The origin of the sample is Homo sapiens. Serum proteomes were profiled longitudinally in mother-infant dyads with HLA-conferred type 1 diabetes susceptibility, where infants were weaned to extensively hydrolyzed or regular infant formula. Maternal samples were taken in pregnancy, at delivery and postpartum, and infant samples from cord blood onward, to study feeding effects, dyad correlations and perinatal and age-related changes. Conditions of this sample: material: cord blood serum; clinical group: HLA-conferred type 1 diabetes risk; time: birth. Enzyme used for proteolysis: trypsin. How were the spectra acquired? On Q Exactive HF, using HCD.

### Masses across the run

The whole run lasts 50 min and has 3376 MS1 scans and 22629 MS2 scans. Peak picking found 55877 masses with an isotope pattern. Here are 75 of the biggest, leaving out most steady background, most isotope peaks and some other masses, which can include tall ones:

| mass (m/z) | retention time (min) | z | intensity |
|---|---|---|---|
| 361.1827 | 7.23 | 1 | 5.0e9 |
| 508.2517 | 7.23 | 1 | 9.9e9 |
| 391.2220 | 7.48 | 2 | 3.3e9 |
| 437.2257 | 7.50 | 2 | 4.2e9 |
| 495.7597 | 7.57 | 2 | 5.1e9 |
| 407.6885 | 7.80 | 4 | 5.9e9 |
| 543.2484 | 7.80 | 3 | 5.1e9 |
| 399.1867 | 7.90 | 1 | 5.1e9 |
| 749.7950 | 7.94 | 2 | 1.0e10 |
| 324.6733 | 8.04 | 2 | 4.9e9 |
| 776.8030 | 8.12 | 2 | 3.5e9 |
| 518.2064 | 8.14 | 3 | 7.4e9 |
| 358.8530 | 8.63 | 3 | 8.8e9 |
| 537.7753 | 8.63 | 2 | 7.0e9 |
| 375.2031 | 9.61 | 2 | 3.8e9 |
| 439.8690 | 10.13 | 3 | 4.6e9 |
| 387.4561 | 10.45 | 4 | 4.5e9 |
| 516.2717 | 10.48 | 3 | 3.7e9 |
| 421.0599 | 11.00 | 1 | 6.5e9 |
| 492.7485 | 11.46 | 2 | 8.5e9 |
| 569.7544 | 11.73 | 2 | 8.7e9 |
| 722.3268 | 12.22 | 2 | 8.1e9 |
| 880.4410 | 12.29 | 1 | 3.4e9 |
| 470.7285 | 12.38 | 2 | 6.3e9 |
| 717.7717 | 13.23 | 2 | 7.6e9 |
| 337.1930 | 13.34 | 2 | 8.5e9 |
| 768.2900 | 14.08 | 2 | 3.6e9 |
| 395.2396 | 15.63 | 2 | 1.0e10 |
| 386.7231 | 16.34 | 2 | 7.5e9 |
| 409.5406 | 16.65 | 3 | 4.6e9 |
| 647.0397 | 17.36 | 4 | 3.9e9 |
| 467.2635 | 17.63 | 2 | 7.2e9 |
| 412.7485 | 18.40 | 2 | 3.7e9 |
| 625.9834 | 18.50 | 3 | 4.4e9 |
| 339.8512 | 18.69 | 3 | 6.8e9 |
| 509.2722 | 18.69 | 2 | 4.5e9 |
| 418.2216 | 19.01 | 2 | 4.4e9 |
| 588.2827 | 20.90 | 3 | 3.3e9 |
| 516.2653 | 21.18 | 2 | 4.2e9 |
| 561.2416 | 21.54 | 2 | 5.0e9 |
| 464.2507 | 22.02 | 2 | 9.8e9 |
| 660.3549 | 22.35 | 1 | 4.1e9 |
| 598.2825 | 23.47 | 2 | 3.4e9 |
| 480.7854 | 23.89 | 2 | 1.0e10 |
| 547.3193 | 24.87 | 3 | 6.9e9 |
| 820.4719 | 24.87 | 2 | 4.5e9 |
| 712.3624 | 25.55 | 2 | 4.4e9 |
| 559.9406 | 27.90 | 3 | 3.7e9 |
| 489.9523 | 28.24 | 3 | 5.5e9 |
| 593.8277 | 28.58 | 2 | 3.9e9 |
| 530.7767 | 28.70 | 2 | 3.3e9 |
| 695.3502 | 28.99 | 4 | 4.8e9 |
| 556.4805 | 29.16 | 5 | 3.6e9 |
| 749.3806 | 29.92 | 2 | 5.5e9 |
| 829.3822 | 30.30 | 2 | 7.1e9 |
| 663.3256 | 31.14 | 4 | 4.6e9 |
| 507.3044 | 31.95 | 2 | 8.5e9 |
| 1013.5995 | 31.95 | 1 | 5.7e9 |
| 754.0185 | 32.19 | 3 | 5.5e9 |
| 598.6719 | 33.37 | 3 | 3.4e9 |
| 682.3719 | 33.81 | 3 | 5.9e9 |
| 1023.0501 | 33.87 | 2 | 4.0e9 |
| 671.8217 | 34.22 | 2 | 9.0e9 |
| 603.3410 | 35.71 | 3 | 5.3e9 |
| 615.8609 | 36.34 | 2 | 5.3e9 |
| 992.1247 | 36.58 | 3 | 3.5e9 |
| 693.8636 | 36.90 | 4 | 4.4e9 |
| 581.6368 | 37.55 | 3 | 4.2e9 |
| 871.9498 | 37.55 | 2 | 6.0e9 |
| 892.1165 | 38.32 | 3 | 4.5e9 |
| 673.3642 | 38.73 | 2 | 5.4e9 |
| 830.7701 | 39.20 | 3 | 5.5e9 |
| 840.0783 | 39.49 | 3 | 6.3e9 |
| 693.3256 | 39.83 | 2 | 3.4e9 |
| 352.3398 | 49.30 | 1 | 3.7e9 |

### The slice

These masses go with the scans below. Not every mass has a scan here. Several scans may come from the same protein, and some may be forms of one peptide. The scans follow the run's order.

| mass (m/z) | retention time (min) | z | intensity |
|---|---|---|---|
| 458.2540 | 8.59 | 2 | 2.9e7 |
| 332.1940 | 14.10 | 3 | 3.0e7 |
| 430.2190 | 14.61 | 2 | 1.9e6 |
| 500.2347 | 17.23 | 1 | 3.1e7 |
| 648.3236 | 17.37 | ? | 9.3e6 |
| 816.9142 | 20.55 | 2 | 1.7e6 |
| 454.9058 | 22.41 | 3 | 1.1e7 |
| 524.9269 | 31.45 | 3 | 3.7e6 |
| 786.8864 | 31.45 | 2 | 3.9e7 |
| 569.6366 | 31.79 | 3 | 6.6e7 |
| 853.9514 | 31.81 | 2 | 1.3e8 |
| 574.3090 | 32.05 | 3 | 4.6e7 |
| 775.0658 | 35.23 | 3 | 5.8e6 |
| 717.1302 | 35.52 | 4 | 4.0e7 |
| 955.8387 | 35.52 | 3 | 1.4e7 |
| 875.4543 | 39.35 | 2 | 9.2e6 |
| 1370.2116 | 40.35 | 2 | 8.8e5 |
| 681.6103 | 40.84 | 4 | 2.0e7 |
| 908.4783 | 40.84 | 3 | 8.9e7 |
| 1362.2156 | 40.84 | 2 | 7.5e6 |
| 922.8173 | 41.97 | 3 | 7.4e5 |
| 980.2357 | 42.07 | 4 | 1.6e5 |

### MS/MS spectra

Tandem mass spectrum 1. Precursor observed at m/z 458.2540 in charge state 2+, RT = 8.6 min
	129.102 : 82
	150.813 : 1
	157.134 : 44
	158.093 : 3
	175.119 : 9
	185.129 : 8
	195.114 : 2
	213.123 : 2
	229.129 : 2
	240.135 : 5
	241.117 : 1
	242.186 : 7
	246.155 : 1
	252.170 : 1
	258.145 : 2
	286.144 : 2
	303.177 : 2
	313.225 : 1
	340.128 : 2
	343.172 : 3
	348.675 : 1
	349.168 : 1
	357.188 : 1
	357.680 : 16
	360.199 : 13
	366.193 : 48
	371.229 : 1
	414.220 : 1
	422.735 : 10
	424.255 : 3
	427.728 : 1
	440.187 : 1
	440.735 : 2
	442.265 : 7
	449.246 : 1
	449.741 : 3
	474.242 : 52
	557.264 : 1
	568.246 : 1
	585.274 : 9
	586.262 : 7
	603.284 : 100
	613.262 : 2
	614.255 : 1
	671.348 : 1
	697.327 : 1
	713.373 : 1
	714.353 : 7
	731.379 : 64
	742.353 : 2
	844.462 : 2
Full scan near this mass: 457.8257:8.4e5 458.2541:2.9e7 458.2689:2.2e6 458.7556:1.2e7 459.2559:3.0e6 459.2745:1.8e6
Peptide call: ALKENGGAR [firm]
Protein: Apolipoprotein A-I (APOA1, P02647)
Annotated peaks: 175.119 y1, 246.155 y2, 303.177 y3, 360.199 y4, 474.242 y5, 603.284 y6, 731.379 y7, 366.193 y7(2+), 844.462 y8, 422.735 y8(2+), 185.129 b2, 313.225 b3, 442.265 b4, 158.093 y1-NH3, 229.129 y2-NH3, 343.172 y4-NH3, 585.274 y6-H2O, 586.262 y6-NH3, 713.373 y7-H2O, 714.353 y7-NH3, 357.188 y7-H2O(2+), 357.680 y7-NH3(2+), 414.220 y8-NH3(2+), 424.255 b4-H2O, 213.123 b4-NH3(2+), 157.134 a2, 449.246 precursor-H2O(2+), 449.741 precursor-NH3(2+), 240.135 internal-KE-H2O, 242.186 internal-LK, 258.145 internal-KE, 371.229 internal-LKE

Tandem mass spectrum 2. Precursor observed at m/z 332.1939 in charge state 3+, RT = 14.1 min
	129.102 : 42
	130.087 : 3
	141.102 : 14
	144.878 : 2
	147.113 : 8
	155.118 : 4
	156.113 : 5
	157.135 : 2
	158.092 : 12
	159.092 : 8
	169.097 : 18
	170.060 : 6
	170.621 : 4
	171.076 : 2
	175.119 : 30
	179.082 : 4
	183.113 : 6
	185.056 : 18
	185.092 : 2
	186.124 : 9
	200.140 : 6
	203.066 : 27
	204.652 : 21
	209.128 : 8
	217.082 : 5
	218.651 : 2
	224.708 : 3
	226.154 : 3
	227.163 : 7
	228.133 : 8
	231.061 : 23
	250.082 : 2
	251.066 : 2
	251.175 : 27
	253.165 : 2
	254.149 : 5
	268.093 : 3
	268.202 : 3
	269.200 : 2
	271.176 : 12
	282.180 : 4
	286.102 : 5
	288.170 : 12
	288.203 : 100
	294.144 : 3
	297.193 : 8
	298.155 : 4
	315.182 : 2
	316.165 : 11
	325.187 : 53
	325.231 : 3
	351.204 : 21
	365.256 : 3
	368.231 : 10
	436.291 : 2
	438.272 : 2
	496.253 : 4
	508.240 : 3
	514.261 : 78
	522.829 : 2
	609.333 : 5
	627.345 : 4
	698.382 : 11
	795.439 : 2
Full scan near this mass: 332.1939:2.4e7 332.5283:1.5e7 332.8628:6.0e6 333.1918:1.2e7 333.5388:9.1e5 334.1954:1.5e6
Peptide call: AKPALED[-18.0106]LR [fair]; else AKPALE[-18.0106]DLR [speculative]
Protein: Apolipoprotein A-I (APOA1, P02647)
Annotated peaks for the first candidate: 175.119 y1, 288.203 y2, 514.261 y4, 627.345 y5, 698.382 y6, 795.439 y7, 200.140 b2, 297.193 b3, 368.231 b4, 158.092 y1-NH3, 271.176 y2-NH3, 496.253 y4-H2O, 609.333 y5-H2O, 183.113 b2-NH3, 351.204 b4-NH3, 269.200 a3, 141.102 internal-PA-CO, 169.097 internal-PA, 226.154 internal-KP, 282.180 internal-PAL, 508.240 internal-PALED[-18.0106]

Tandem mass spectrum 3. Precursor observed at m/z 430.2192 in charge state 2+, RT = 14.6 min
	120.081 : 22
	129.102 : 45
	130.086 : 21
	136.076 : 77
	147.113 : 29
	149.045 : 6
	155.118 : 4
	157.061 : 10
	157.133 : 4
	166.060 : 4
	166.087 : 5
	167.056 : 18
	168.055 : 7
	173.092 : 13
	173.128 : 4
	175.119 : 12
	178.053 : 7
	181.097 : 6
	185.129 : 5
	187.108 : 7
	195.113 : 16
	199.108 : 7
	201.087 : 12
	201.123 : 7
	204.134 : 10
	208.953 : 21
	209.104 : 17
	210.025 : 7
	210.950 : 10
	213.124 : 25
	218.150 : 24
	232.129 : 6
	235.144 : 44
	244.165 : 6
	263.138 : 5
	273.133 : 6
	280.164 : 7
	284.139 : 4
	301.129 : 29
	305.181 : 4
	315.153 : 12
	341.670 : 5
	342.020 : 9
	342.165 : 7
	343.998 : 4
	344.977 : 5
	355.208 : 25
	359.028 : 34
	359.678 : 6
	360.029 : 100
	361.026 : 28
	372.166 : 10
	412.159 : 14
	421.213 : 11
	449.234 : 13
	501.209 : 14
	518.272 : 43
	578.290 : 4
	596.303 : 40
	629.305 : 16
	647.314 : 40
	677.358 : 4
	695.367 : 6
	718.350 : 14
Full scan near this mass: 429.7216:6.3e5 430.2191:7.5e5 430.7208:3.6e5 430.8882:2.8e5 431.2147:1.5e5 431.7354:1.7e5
Peptide call: [+27.9949]-LAEYHAK [good]
Protein: Apolipoprotein A-I (APOA1, P02647)
Annotated peaks: 147.113 y1, 218.150 y2, 355.208 y3, 518.272 y4, 647.314 y5, 718.350 y6, 359.678 y6(2+), 213.124 b2, 342.165 b3, 129.102 y1-H2O, 130.086 y1-NH3, 201.123 y2-NH3, 629.305 y5-H2O, 315.153 y5-H2O(2+), 195.113 b2-H2O, 185.129 a2, 421.213 precursor-H2O(2+), 372.166 internal-YHA, 501.209 internal-AEYH, 136.076 immonium Y

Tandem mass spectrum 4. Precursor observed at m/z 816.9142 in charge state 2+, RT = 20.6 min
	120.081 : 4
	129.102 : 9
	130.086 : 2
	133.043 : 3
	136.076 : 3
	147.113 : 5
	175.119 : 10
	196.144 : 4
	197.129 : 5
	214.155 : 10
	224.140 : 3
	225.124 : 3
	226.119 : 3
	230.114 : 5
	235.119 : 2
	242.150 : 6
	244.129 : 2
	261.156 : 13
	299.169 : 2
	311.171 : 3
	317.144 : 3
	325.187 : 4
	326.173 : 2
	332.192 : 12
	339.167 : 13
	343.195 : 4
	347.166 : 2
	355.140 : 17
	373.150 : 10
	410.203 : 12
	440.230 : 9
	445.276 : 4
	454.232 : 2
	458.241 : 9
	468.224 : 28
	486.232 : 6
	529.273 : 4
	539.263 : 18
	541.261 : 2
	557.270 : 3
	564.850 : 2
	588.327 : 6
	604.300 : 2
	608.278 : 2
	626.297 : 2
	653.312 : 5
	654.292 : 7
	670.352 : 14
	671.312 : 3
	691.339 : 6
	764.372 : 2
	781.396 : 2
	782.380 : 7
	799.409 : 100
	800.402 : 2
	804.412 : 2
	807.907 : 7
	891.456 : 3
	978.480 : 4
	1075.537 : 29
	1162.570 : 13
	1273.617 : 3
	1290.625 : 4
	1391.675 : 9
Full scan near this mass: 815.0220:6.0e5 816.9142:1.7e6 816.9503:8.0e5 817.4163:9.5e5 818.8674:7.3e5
Peptide call: QLTQSPSSLSASVGDR [firm]
Protein: Immunoglobulin kappa variable 1D-13 (IGKV1D-13, A0A0B4J2D9) (or a close relative)
Annotated peaks: 175.119 y1, 347.166 y3, 604.300 y6, 691.339 y7, 804.412 y8, 891.456 y9, 978.480 y10, 1075.537 y11, 1162.570 y12, 1290.625 y13, 1391.675 y14, 242.150 b2, 343.195 b3, 529.273 y11-H2O(2+), 224.140 b2-H2O, 225.124 b2-NH3, 325.187 b3-H2O, 326.173 b3-NH3, 454.232 b4-NH3, 541.261 b5-NH3, 214.155 a2, 807.907 precursor-H2O(2+), 226.119 internal-SVG-H2O, 244.129 internal-SVG, 317.144 internal-TQS

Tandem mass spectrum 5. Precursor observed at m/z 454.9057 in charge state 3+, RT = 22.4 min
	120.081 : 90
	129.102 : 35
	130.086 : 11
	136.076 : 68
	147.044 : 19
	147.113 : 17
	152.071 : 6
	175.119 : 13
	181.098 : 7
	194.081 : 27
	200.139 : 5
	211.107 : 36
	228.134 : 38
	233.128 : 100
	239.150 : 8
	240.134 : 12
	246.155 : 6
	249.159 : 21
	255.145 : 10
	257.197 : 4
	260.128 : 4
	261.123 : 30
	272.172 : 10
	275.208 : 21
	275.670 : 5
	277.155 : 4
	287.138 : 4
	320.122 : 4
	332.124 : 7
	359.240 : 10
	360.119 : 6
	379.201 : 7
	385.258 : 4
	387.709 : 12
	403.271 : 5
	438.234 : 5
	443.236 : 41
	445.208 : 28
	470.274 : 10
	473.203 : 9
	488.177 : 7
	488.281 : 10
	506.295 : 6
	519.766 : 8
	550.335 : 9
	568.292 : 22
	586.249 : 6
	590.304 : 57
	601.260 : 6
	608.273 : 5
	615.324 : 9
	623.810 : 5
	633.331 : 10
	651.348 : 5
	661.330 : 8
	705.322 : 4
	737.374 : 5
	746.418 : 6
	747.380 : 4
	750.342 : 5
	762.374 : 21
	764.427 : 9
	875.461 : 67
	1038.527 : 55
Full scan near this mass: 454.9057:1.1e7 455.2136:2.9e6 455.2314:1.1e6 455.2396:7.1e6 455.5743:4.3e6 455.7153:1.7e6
Peptide call: VQPYLD[-18.0106]DFQKK [tentative]; else VQPYLDD[-18.0106]FQKK [tentative]
Protein: Apolipoprotein A-I (APOA1, P02647)
Annotated peaks for the first candidate: 147.113 y1, 275.208 y2, 403.271 y3, 550.335 y4, 275.670 y4(2+), 762.374 y6, 875.461 y7, 438.234 y7(2+), 1038.527 y8, 519.766 y8(2+), 568.292 y9(2+), 228.134 b2, 129.102 y1-H2O, 130.086 y1-NH3, 257.197 y2-H2O, 385.258 y3-H2O, 623.810 y10-NH3(2+), 211.107 b2-NH3, 200.139 a2, 233.128 internal-PY-CO, 249.159 internal-YL-CO, 261.123 internal-PY, 277.155 internal-YL, 360.119 internal-D[-18.0106]DF, 473.203 internal-LD[-18.0106]DF, 488.177 internal-D[-18.0106]DFQ, 586.249 internal-PYLD[-18.0106]D, 120.081 immonium F, 136.076 immonium Y

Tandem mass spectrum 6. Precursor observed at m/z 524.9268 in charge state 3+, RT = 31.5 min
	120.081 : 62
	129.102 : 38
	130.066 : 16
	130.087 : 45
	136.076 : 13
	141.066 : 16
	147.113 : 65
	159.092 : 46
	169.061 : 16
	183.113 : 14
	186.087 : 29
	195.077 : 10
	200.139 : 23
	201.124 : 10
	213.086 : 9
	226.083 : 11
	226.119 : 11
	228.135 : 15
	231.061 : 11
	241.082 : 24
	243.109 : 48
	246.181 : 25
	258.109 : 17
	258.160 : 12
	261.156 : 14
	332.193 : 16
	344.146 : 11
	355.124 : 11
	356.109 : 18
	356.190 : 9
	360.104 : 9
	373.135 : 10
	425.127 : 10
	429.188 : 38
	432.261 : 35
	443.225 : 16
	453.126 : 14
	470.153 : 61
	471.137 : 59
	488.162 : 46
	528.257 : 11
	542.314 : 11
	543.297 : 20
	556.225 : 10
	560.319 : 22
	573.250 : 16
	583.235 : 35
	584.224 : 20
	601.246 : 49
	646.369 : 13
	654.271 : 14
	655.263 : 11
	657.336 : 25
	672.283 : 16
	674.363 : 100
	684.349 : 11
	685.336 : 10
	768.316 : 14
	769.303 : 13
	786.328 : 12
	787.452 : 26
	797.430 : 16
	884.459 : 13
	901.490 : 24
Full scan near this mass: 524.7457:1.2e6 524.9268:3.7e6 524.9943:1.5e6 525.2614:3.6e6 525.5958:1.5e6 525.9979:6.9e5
Peptide call: QEDDLANINQWVK [firm]
Protein: Alpha-2-antiplasmin (SERPINF2, P08697)
Annotated peaks: 147.113 y1, 246.181 y2, 432.261 y3, 560.319 y4, 674.363 y5, 787.452 y6, 901.490 y7, 258.109 b2, 373.135 b3, 488.162 b4, 601.246 b5, 672.283 b6, 786.328 b7, 129.102 y1-H2O, 130.087 y1-NH3, 543.297 y4-NH3, 657.336 y5-NH3, 884.459 y7-NH3, 241.082 b2-NH3, 355.124 b3-H2O, 356.109 b3-NH3, 470.153 b4-H2O, 471.137 b4-NH3, 583.235 b5-H2O, 584.224 b5-NH3, 654.271 b6-H2O, 655.263 b6-NH3, 768.316 b7-H2O, 769.303 b7-NH3, 573.250 a5, 186.087 internal-AN, 200.139 internal-NI-CO, 228.135 internal-NI, 231.061 internal-DD, 243.109 internal-NQ, 344.146 internal-DDL, 360.104 internal-EDD, 429.188 internal-NQW, 528.257 internal-NQWV, 159.092 immonium W

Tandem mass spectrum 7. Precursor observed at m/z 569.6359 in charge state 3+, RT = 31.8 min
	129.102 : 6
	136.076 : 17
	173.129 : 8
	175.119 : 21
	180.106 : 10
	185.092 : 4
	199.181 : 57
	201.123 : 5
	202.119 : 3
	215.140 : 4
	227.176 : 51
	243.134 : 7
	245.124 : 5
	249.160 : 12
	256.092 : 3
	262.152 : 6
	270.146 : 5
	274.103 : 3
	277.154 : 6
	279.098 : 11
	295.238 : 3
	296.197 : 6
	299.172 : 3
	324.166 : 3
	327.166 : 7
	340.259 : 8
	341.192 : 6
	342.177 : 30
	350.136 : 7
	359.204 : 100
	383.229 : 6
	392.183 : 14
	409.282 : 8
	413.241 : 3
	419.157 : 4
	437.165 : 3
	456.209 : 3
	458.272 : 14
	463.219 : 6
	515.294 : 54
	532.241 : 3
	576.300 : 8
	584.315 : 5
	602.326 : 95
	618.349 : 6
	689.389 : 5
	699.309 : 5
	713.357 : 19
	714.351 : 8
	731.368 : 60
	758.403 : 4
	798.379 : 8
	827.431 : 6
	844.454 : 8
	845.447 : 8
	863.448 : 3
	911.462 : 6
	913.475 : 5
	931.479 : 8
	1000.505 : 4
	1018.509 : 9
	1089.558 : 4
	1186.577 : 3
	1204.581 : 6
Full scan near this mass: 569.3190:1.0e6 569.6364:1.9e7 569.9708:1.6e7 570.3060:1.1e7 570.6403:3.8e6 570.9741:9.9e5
Peptide call: LLIYDASSLESGVPSR [firm]
Protein: Immunoglobulin kappa variable 1D-13 (IGKV1D-13, A0A0B4J2D9)
Annotated peaks: 175.119 y1, 262.152 y2, 359.204 y3, 180.106 y3(2+), 458.272 y4, 515.294 y5, 602.326 y6, 731.368 y7, 844.454 y8, 931.479 y9, 1018.509 y10, 1089.558 y11, 1204.581 y12, 227.176 b2, 340.259 b3, 618.349 b5, 689.389 b6, 863.448 b8, 245.124 y2-NH3, 341.192 y3-H2O, 342.177 y3-NH3, 584.315 y6-H2O, 713.357 y7-H2O, 827.431 y8-NH3, 913.475 y9-H2O, 1000.505 y10-H2O, 1186.577 y12-H2O, 758.403 b7-H2O, 845.447 b8-H2O, 199.181 a2, 173.129 internal-SL-CO, 185.092 internal-PS, 201.123 internal-SL, 215.140 internal-LE-CO, 243.134 internal-LE, 249.160 internal-IY-CO, 256.092 internal-DAS-H2O, 274.103 internal-DAS, 277.154 internal-IY, 279.098 internal-YD, 350.136 internal-YDA, 392.183 internal-IYD, 437.165 internal-YDAS, 463.219 internal-IYDA, 136.076 immonium Y

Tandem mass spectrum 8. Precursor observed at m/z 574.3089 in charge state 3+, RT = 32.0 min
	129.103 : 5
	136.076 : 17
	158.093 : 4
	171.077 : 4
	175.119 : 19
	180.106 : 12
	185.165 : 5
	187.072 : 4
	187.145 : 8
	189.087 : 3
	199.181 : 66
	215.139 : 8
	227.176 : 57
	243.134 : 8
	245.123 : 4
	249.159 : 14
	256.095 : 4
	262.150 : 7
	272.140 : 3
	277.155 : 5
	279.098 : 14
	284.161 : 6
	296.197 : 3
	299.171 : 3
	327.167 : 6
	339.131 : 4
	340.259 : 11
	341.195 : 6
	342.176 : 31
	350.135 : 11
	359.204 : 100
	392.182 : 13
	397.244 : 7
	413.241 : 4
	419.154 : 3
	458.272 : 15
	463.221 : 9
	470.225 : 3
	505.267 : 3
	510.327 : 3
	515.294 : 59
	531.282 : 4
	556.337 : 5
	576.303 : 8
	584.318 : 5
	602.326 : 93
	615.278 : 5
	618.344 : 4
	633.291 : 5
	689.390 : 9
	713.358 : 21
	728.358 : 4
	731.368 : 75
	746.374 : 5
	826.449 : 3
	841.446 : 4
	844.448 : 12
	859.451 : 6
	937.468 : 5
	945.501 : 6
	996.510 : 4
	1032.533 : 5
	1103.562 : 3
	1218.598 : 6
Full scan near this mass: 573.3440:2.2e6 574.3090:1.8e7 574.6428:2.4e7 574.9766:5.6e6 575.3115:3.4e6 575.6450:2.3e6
Peptide call: none found

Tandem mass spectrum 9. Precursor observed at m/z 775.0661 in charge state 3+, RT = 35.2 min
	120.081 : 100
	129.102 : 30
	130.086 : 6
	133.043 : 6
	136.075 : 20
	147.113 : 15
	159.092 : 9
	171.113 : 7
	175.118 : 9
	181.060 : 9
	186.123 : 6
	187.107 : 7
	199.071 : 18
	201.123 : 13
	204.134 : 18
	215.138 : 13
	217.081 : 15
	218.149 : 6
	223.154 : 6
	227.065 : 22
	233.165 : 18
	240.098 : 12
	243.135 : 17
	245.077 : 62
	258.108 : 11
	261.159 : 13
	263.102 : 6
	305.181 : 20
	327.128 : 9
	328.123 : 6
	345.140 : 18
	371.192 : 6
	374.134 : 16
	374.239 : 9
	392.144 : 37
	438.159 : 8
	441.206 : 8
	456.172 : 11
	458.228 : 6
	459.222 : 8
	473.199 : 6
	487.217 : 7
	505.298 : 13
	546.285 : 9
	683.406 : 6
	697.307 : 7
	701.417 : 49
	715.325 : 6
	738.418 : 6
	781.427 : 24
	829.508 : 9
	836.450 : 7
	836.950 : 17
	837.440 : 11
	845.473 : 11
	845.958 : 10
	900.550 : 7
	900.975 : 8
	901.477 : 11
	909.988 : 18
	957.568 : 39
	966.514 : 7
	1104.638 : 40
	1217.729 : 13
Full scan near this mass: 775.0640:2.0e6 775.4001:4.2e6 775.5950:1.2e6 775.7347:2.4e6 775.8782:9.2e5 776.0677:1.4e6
Peptide call: EDFLEQSEQLFGAKPVSLTGK [firm]
Protein: Alpha-2-antiplasmin (SERPINF2, P08697)
Annotated peaks: 147.113 y1, 204.134 y2, 305.181 y3, 505.298 y5, 701.417 y7, 829.508 y8, 900.550 y9, 957.568 y10, 1104.638 y11, 1217.729 y12, 781.427 y15(2+), 909.988 y17(2+), 966.514 y18(2+), 245.077 b2, 392.144 b3, 129.102 y1-H2O, 130.086 y1-NH3, 186.123 y2-H2O, 187.107 y2-NH3, 201.123 y4-NH3(2+), 683.406 y7-H2O, 836.450 y16-H2O(2+), 836.950 y16-NH3(2+), 900.975 y17-H2O(2+), 901.477 y17-NH3(2+), 227.065 b2-H2O, 374.134 b3-H2O, 487.217 b4-H2O, 217.081 a2, 215.138 internal-LT, 233.165 internal-FL-CO, 240.098 internal-EQ-H2O, 243.135 internal-LE, 258.108 internal-EQ, 261.159 internal-FL, 263.102 internal-DF, 327.128 internal-EQS-H2O, 345.140 internal-EQS, 371.192 internal-LEQ, 473.199 internal-QSEQ, 120.081 immonium F

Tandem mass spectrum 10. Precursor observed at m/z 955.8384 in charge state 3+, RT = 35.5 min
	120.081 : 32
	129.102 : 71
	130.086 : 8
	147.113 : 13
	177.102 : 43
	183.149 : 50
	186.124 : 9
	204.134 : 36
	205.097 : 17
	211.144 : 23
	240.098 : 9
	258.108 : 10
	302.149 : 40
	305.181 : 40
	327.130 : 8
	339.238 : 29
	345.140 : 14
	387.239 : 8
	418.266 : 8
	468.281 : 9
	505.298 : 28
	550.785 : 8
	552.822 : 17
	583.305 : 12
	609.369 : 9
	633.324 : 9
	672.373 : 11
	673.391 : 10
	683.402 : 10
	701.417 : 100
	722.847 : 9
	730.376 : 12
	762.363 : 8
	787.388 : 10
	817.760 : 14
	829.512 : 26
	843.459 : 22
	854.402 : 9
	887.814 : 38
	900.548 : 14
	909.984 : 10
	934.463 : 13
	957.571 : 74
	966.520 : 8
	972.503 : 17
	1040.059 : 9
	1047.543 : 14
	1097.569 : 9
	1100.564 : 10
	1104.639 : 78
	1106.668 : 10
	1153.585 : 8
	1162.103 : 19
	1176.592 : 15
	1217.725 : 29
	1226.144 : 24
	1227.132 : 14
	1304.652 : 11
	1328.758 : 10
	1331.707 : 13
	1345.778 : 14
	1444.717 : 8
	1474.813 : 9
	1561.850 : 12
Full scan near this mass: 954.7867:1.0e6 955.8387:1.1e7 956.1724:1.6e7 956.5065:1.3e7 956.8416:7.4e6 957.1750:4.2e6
Against scan 9, this peptide measures about 542.32 Da heavier. The peaks in common include scan 9's y7, y8, y9, y10, y11, y12, y17(2+) and y18(2+). Shifted by that mass: that scan's b2 to 787.388 (b7 here), b3 to 934.463 (b8 here).
Peptide call: GFPIKEDFLEQSEQLFGAKPVSLTGK [firm]
Protein: Alpha-2-antiplasmin (SERPINF2, P08697)
Annotated peaks: 147.113 y1, 204.134 y2, 305.181 y3, 418.266 y4, 505.298 y5, 701.417 y7, 829.512 y8, 900.548 y9, 957.571 y10, 1104.639 y11, 552.822 y11(2+), 1217.725 y12, 609.369 y12(2+), 1345.778 y13, 673.391 y13(2+), 1474.813 y14, 1561.850 y15, 909.984 y17(2+), 966.520 y18(2+), 1040.059 y19(2+), 1097.569 y20(2+), 1162.103 y21(2+), 1226.144 y22(2+), 887.814 y24(3+), 205.097 b2, 302.149 b3, 672.373 b6, 787.388 b7, 934.463 b8, 1047.543 b9, 1176.592 b10, 1304.652 b11, 1331.707 b24(2+), 129.102 y1-H2O, 130.086 y1-NH3, 186.124 y2-H2O, 683.402 y7-H2O, 1328.758 y13-NH3, 1153.585 y21-NH3(2+), 177.102 a2, 183.149 internal-PI-CO, 211.144 internal-PI, 240.098 internal-EQ-H2O, 258.108 internal-EQ, 327.130 internal-EQS-H2O, 339.238 internal-PIK, 345.140 internal-EQS, 468.281 internal-PIKE, 583.305 internal-PIKED, 730.376 internal-PIKEDF, 120.081 immonium F

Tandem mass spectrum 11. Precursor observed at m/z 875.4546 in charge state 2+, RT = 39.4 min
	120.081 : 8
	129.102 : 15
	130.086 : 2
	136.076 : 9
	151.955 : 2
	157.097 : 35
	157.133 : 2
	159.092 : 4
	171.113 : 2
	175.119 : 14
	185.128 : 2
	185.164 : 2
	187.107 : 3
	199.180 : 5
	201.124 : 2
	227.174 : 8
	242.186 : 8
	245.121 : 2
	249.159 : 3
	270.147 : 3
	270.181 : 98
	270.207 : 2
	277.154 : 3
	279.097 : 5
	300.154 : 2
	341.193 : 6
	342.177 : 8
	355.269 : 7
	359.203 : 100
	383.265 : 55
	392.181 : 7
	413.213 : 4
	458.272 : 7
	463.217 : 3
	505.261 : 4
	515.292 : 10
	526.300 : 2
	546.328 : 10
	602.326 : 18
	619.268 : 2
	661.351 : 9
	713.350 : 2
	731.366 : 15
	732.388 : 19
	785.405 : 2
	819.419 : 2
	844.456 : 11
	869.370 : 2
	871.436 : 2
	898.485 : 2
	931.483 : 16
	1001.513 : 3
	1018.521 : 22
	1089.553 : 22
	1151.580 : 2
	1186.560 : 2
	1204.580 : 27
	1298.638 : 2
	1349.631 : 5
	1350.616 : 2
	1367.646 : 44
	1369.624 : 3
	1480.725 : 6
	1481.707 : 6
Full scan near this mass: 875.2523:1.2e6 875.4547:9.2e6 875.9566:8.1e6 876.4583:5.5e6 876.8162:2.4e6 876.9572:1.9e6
Relative to scan 7, this peptide measures about 43.01 Da heavier. Recurring here: scan 7's y5, y6, y7, y8, y9, y10, y11 and y12. Moved by the same mass: that scan's b2 to 270.181, b3 to 383.265, b5 to 661.351, b6 to 732.388.
Peptide call: [+43.0058]-LLIYDASSLESGVPSR [good]
Protein: Immunoglobulin kappa variable 1D-13 (IGKV1D-13, A0A0B4J2D9)
Annotated peaks: 175.119 y1, 359.203 y3, 458.272 y4, 515.292 y5, 602.326 y6, 731.366 y7, 844.456 y8, 931.483 y9, 1018.521 y10, 1089.553 y11, 1204.580 y12, 1367.646 y13, 1480.725 y14, 157.097 b1, 270.181 b2, 383.265 b3, 546.328 b4, 661.351 b5, 732.388 b6, 819.419 b7, 245.121 y2-NH3, 341.193 y3-H2O, 342.177 y3-NH3, 713.350 y7-H2O, 1186.560 y12-H2O, 1349.631 y13-H2O, 1350.616 y13-NH3, 129.102 a1, 242.186 a2, 355.269 a3, 199.180 internal-LI-CO, 201.124 internal-SL, 227.174 internal-LI, 249.159 internal-IY-CO, 277.154 internal-IY, 279.097 internal-YD, 392.181 internal-IYD, 463.217 internal-IYDA, 136.076 immonium Y

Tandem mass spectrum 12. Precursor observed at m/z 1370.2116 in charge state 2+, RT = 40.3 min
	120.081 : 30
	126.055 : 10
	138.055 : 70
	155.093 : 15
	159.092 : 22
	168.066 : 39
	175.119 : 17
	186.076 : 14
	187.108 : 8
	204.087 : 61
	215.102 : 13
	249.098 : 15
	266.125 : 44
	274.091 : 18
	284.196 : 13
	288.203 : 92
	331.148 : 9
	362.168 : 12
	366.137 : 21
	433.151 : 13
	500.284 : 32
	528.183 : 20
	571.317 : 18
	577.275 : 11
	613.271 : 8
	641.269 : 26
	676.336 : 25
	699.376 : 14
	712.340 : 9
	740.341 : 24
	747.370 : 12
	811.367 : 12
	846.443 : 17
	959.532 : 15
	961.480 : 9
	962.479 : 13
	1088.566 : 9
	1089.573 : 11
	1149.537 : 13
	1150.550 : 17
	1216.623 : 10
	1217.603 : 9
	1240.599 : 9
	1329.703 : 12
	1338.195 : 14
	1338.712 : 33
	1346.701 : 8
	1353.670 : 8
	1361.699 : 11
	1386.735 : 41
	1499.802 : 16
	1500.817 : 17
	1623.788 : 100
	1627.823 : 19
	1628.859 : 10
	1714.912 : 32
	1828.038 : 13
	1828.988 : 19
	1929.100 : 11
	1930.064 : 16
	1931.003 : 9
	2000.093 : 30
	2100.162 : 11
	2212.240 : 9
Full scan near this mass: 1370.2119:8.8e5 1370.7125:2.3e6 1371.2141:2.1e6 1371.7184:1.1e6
Peptide call: HQM[+15.9949]DLVATLSQLGLQELFQAPDLR [firm]
Protein: Alpha-2-antiplasmin (SERPINF2, P08697)
Annotated peaks: 175.119 y1, 288.203 y2, 500.284 y4, 571.317 y5, 699.376 y6, 846.443 y7, 959.532 y8, 1088.566 y9, 1216.623 y10, 1329.703 y11, 1386.735 y12, 1499.802 y13, 1714.912 y15, 2000.093 y18, 2212.240 y20, 266.125 b2, 528.183 b4, 641.269 b5, 740.341 b6, 811.367 b7, 1240.599 b11, 1353.670 b12, 249.098 b2-NH3, 577.275 b5-CH4SO, 676.336 b6-CH4SO, 1346.701 b13-CH4SO, 1217.603 b22-H2O(2+), 613.271 a5, 712.340 a6, 1361.699 precursor-NH3(2+), 284.196 internal-LVA, 120.081 immonium F, 1089.573 y9 iso1, 1500.817 y13 iso1

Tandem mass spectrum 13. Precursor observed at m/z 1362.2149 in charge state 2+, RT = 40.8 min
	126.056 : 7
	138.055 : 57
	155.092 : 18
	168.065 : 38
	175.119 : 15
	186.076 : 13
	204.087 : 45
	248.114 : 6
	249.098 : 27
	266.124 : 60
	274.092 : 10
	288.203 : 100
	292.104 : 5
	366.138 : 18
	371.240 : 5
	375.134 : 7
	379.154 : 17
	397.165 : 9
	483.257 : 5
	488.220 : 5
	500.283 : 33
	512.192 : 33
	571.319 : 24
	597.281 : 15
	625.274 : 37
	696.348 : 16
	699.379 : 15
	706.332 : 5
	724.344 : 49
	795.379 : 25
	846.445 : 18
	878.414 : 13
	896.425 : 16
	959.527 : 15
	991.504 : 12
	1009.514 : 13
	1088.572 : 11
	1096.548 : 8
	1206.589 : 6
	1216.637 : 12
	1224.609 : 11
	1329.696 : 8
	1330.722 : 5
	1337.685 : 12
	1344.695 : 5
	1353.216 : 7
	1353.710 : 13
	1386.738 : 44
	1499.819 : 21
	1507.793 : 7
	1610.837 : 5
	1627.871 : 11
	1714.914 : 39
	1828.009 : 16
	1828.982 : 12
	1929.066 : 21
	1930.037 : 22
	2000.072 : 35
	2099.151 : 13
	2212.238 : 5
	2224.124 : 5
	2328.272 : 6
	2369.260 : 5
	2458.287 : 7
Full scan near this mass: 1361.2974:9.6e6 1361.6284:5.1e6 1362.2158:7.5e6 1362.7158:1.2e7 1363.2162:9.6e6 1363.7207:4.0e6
Relative to scan 12, the neutral mass is about 15.99 Da lighter. Recurring here: that scan's y8, y9, y10, y12, y13, y15, y18 and y20. Shifted by that mass: that scan's b4 to 512.192, b5 to 625.274, b6 to 724.344, b7 to 795.379, b11 to 1224.609.
Peptide call: HQMDLVATLSQLGLQELFQAPDLR [firm]
Protein: Alpha-2-antiplasmin (SERPINF2, P08697)
Annotated peaks: 175.119 y1, 288.203 y2, 500.283 y4, 571.319 y5, 699.379 y6, 846.445 y7, 959.527 y8, 1088.572 y9, 1216.637 y10, 1386.738 y12, 1499.819 y13, 1627.871 y14, 1714.914 y15, 1828.009 y16, 2000.072 y18, 2099.151 y19, 2212.238 y20, 2458.287 y22, 266.124 b2, 397.165 b3, 512.192 b4, 625.274 b5, 724.344 b6, 795.379 b7, 896.425 b8, 1009.514 b9, 1096.548 b10, 1224.609 b11, 1337.685 b12, 1507.793 b14, 2224.124 b20, 483.257 y4-NH3, 1610.837 y14-NH3, 248.114 b2-H2O, 249.098 b2-NH3, 379.154 b3-H2O, 706.332 b6-H2O, 878.414 b8-H2O, 991.504 b9-H2O, 1206.589 b11-H2O, 597.281 a5, 696.348 a6, 1353.216 precursor-H2O(2+), 1353.710 precursor-NH3(2+), 375.134 internal-QMD, 488.220 internal-QMDL

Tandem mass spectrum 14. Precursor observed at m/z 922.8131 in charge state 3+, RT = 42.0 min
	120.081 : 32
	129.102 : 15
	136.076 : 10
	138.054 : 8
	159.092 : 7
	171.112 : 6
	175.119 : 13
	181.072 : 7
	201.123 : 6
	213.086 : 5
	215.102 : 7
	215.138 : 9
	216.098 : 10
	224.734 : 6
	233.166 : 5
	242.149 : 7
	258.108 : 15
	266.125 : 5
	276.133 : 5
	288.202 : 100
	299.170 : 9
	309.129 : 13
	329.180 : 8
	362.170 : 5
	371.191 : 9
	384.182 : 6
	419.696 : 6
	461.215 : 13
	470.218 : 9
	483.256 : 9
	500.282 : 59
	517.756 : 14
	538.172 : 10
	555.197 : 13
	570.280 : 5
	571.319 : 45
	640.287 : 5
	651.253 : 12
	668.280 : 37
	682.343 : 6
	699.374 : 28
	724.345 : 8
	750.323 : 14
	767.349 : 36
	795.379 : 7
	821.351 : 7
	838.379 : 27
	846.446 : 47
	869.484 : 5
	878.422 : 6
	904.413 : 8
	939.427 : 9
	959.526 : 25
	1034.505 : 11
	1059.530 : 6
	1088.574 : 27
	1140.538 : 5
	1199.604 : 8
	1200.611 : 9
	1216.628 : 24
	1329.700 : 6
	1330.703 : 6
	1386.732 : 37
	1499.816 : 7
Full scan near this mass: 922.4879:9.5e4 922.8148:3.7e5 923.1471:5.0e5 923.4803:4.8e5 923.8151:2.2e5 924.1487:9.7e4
Compared with scan 13, the neutral mass is about 43.00 Da heavier. Shared peaks include scan 13's y5, y6, y7, y8, y9, y10, y12 and y13. Moved by the same mass: scan 13's b2 to 309.129, b4 to 555.197, b5 to 668.280, b6 to 767.349, b7 to 838.379.
Peptide call: [+43.0058]-HQMDLVATLSQLGLQELFQAPDLR [good]
Protein: Alpha-2-antiplasmin (SERPINF2, P08697)
Annotated peaks: 175.119 y1, 288.202 y2, 500.282 y4, 571.319 y5, 699.374 y6, 846.446 y7, 959.526 y8, 1088.574 y9, 1216.628 y10, 1329.700 y11, 1386.732 y12, 1499.816 y13, 181.072 b1, 309.129 b2, 555.197 b4, 668.280 b5, 767.349 b6, 384.182 b6(2+), 838.379 b7, 419.696 b7(2+), 939.427 b8, 470.218 b8(2+), 570.280 b10(2+), 483.256 y4-NH3, 682.343 y6-NH3, 1199.604 y10-NH3, 538.172 b4-NH3, 651.253 b5-NH3, 750.323 b6-NH3, 821.351 b7-NH3, 461.215 b8-H2O(2+), 1034.505 b9-H2O, 517.756 b9-H2O(2+), 640.287 a5, 171.112 internal-VA, 201.123 internal-LS, 213.086 internal-PD, 215.138 internal-TL, 216.098 internal-SQ, 242.149 internal-QL, 258.108 internal-QE, 276.133 internal-FQ, 299.170 internal-QLG, 329.180 internal-LSQ, 371.191 internal-LQE, 120.081 immonium F, 1200.611 y10-NH3 iso1, 1330.703 y11 iso1

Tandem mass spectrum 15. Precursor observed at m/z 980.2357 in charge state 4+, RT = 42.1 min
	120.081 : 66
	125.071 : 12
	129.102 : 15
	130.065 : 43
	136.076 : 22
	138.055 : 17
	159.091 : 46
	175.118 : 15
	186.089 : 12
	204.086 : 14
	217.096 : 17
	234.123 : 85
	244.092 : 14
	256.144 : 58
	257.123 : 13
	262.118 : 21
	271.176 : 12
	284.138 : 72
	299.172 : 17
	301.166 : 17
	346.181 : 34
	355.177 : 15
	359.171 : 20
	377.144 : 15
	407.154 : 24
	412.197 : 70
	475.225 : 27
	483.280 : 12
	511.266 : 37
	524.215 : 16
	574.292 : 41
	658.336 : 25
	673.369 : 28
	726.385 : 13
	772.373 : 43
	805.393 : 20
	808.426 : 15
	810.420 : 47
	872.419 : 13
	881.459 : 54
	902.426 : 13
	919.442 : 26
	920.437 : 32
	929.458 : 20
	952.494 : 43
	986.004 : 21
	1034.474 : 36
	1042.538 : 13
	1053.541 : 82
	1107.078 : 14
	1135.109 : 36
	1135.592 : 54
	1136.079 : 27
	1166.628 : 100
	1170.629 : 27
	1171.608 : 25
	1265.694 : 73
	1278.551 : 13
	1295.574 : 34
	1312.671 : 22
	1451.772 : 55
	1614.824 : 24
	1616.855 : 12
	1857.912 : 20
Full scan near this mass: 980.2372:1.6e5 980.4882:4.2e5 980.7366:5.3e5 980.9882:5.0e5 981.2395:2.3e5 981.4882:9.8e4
Peptide call: NFPWQVFFDNPWAGGALINEYWVLTAAHVVEGNR [firm]
Protein: Complement C1s subcomponent (C1S, P09871)
Annotated peaks: 175.118 y1, 346.181 y3, 475.225 y4, 574.292 y5, 673.369 y6, 810.420 y7, 881.459 y8, 952.494 y9, 1053.541 y10, 1166.628 y11, 1265.694 y12, 1451.772 y13, 726.385 y13(2+), 1614.824 y14, 1857.912 y16, 929.458 y16(2+), 986.004 y17(2+), 1042.538 y18(2+), 262.118 b2, 359.171 b3, 772.373 b6, 919.442 b7, 1295.574 b10, 902.426 b7-NH3, 1278.551 b10-NH3, 234.123 a2, 244.092 internal-NE, 256.144 internal-PW-CO, 257.123 internal-AGGA, 284.138 internal-PW, 299.172 internal-GGAL, 355.177 internal-PWA, 377.144 internal-FDN, 407.154 internal-NEY, 412.197 internal-PWQ, 511.266 internal-PWQV, 524.215 internal-FFDN, 658.336 internal-PWQVF, 120.081 immonium F, 136.076 immonium Y, 159.091 immonium W

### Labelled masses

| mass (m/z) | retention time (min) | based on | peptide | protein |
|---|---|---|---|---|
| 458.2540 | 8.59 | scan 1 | ALKENGGAR | APOA1 |
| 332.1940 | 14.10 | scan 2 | AKPALED[-18.0106]LR (site uncertain) | APOA1 |
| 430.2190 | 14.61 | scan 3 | [+27.9949]-LAEYHAK | APOA1 |
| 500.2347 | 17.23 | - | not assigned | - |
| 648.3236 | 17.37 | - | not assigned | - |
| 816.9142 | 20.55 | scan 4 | QLTQSPSSLSASVGDR | IGKV1D-13 (or a close relative) |
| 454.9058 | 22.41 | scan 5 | VQPYLD[-18.0106]DFQKK (site uncertain) | APOA1 |
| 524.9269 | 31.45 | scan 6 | QEDDLANINQWVK | SERPINF2 |
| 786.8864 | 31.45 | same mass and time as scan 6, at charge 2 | QEDDLANINQWVK | SERPINF2 |
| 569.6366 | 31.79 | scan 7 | LLIYDASSLESGVPSR | IGKV1D-13 |
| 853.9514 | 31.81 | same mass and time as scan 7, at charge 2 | LLIYDASSLESGVPSR | IGKV1D-13 |
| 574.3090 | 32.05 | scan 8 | not assigned | - |
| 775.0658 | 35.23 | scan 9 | EDFLEQSEQLFGAKPVSLTGK | SERPINF2 |
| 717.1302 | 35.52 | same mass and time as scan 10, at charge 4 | GFPIKEDFLEQSEQLFGAKPVSLTGK | SERPINF2 |
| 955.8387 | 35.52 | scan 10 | GFPIKEDFLEQSEQLFGAKPVSLTGK | SERPINF2 |
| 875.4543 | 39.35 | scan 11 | [+43.0058]-LLIYDASSLESGVPSR | IGKV1D-13 |
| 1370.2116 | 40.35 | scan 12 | HQM[+15.9949]DLVATLSQLGLQELFQAPDLR | SERPINF2 |
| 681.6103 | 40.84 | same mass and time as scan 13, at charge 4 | HQMDLVATLSQLGLQELFQAPDLR | SERPINF2 |
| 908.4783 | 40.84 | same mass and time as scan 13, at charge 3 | HQMDLVATLSQLGLQELFQAPDLR | SERPINF2 |
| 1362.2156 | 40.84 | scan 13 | HQMDLVATLSQLGLQELFQAPDLR | SERPINF2 |
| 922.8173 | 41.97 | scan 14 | [+43.0058]-HQMDLVATLSQLGLQELFQAPDLR | SERPINF2 |
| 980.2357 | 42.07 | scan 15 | NFPWQVFFDNPWAGGALINEYWVLTAAHVVEGNR | C1S |

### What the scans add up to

- Scans 1, 2, 3 and 5: 4 peptides of Apolipoprotein A-I (APOA1, P02647). These scans cover residues 121-131, 204-219 and 231-239 of its 267 residues.
- Scans 4, 7 and 11: 2 peptides of Immunoglobulin kappa variable 1D-13 (IGKV1D-13, A0A0B4J2D9). These scans cover residues 25-40 and 68-83 of its 117 residues. 1 of the peptides could also come from a close relative.
- Scans 6, 9, 10, 12, 13 and 14: 4 peptides of Alpha-2-antiplasmin (SERPINF2, P08697). These scans cover residues 171-209 and 343-366 of its 491 residues.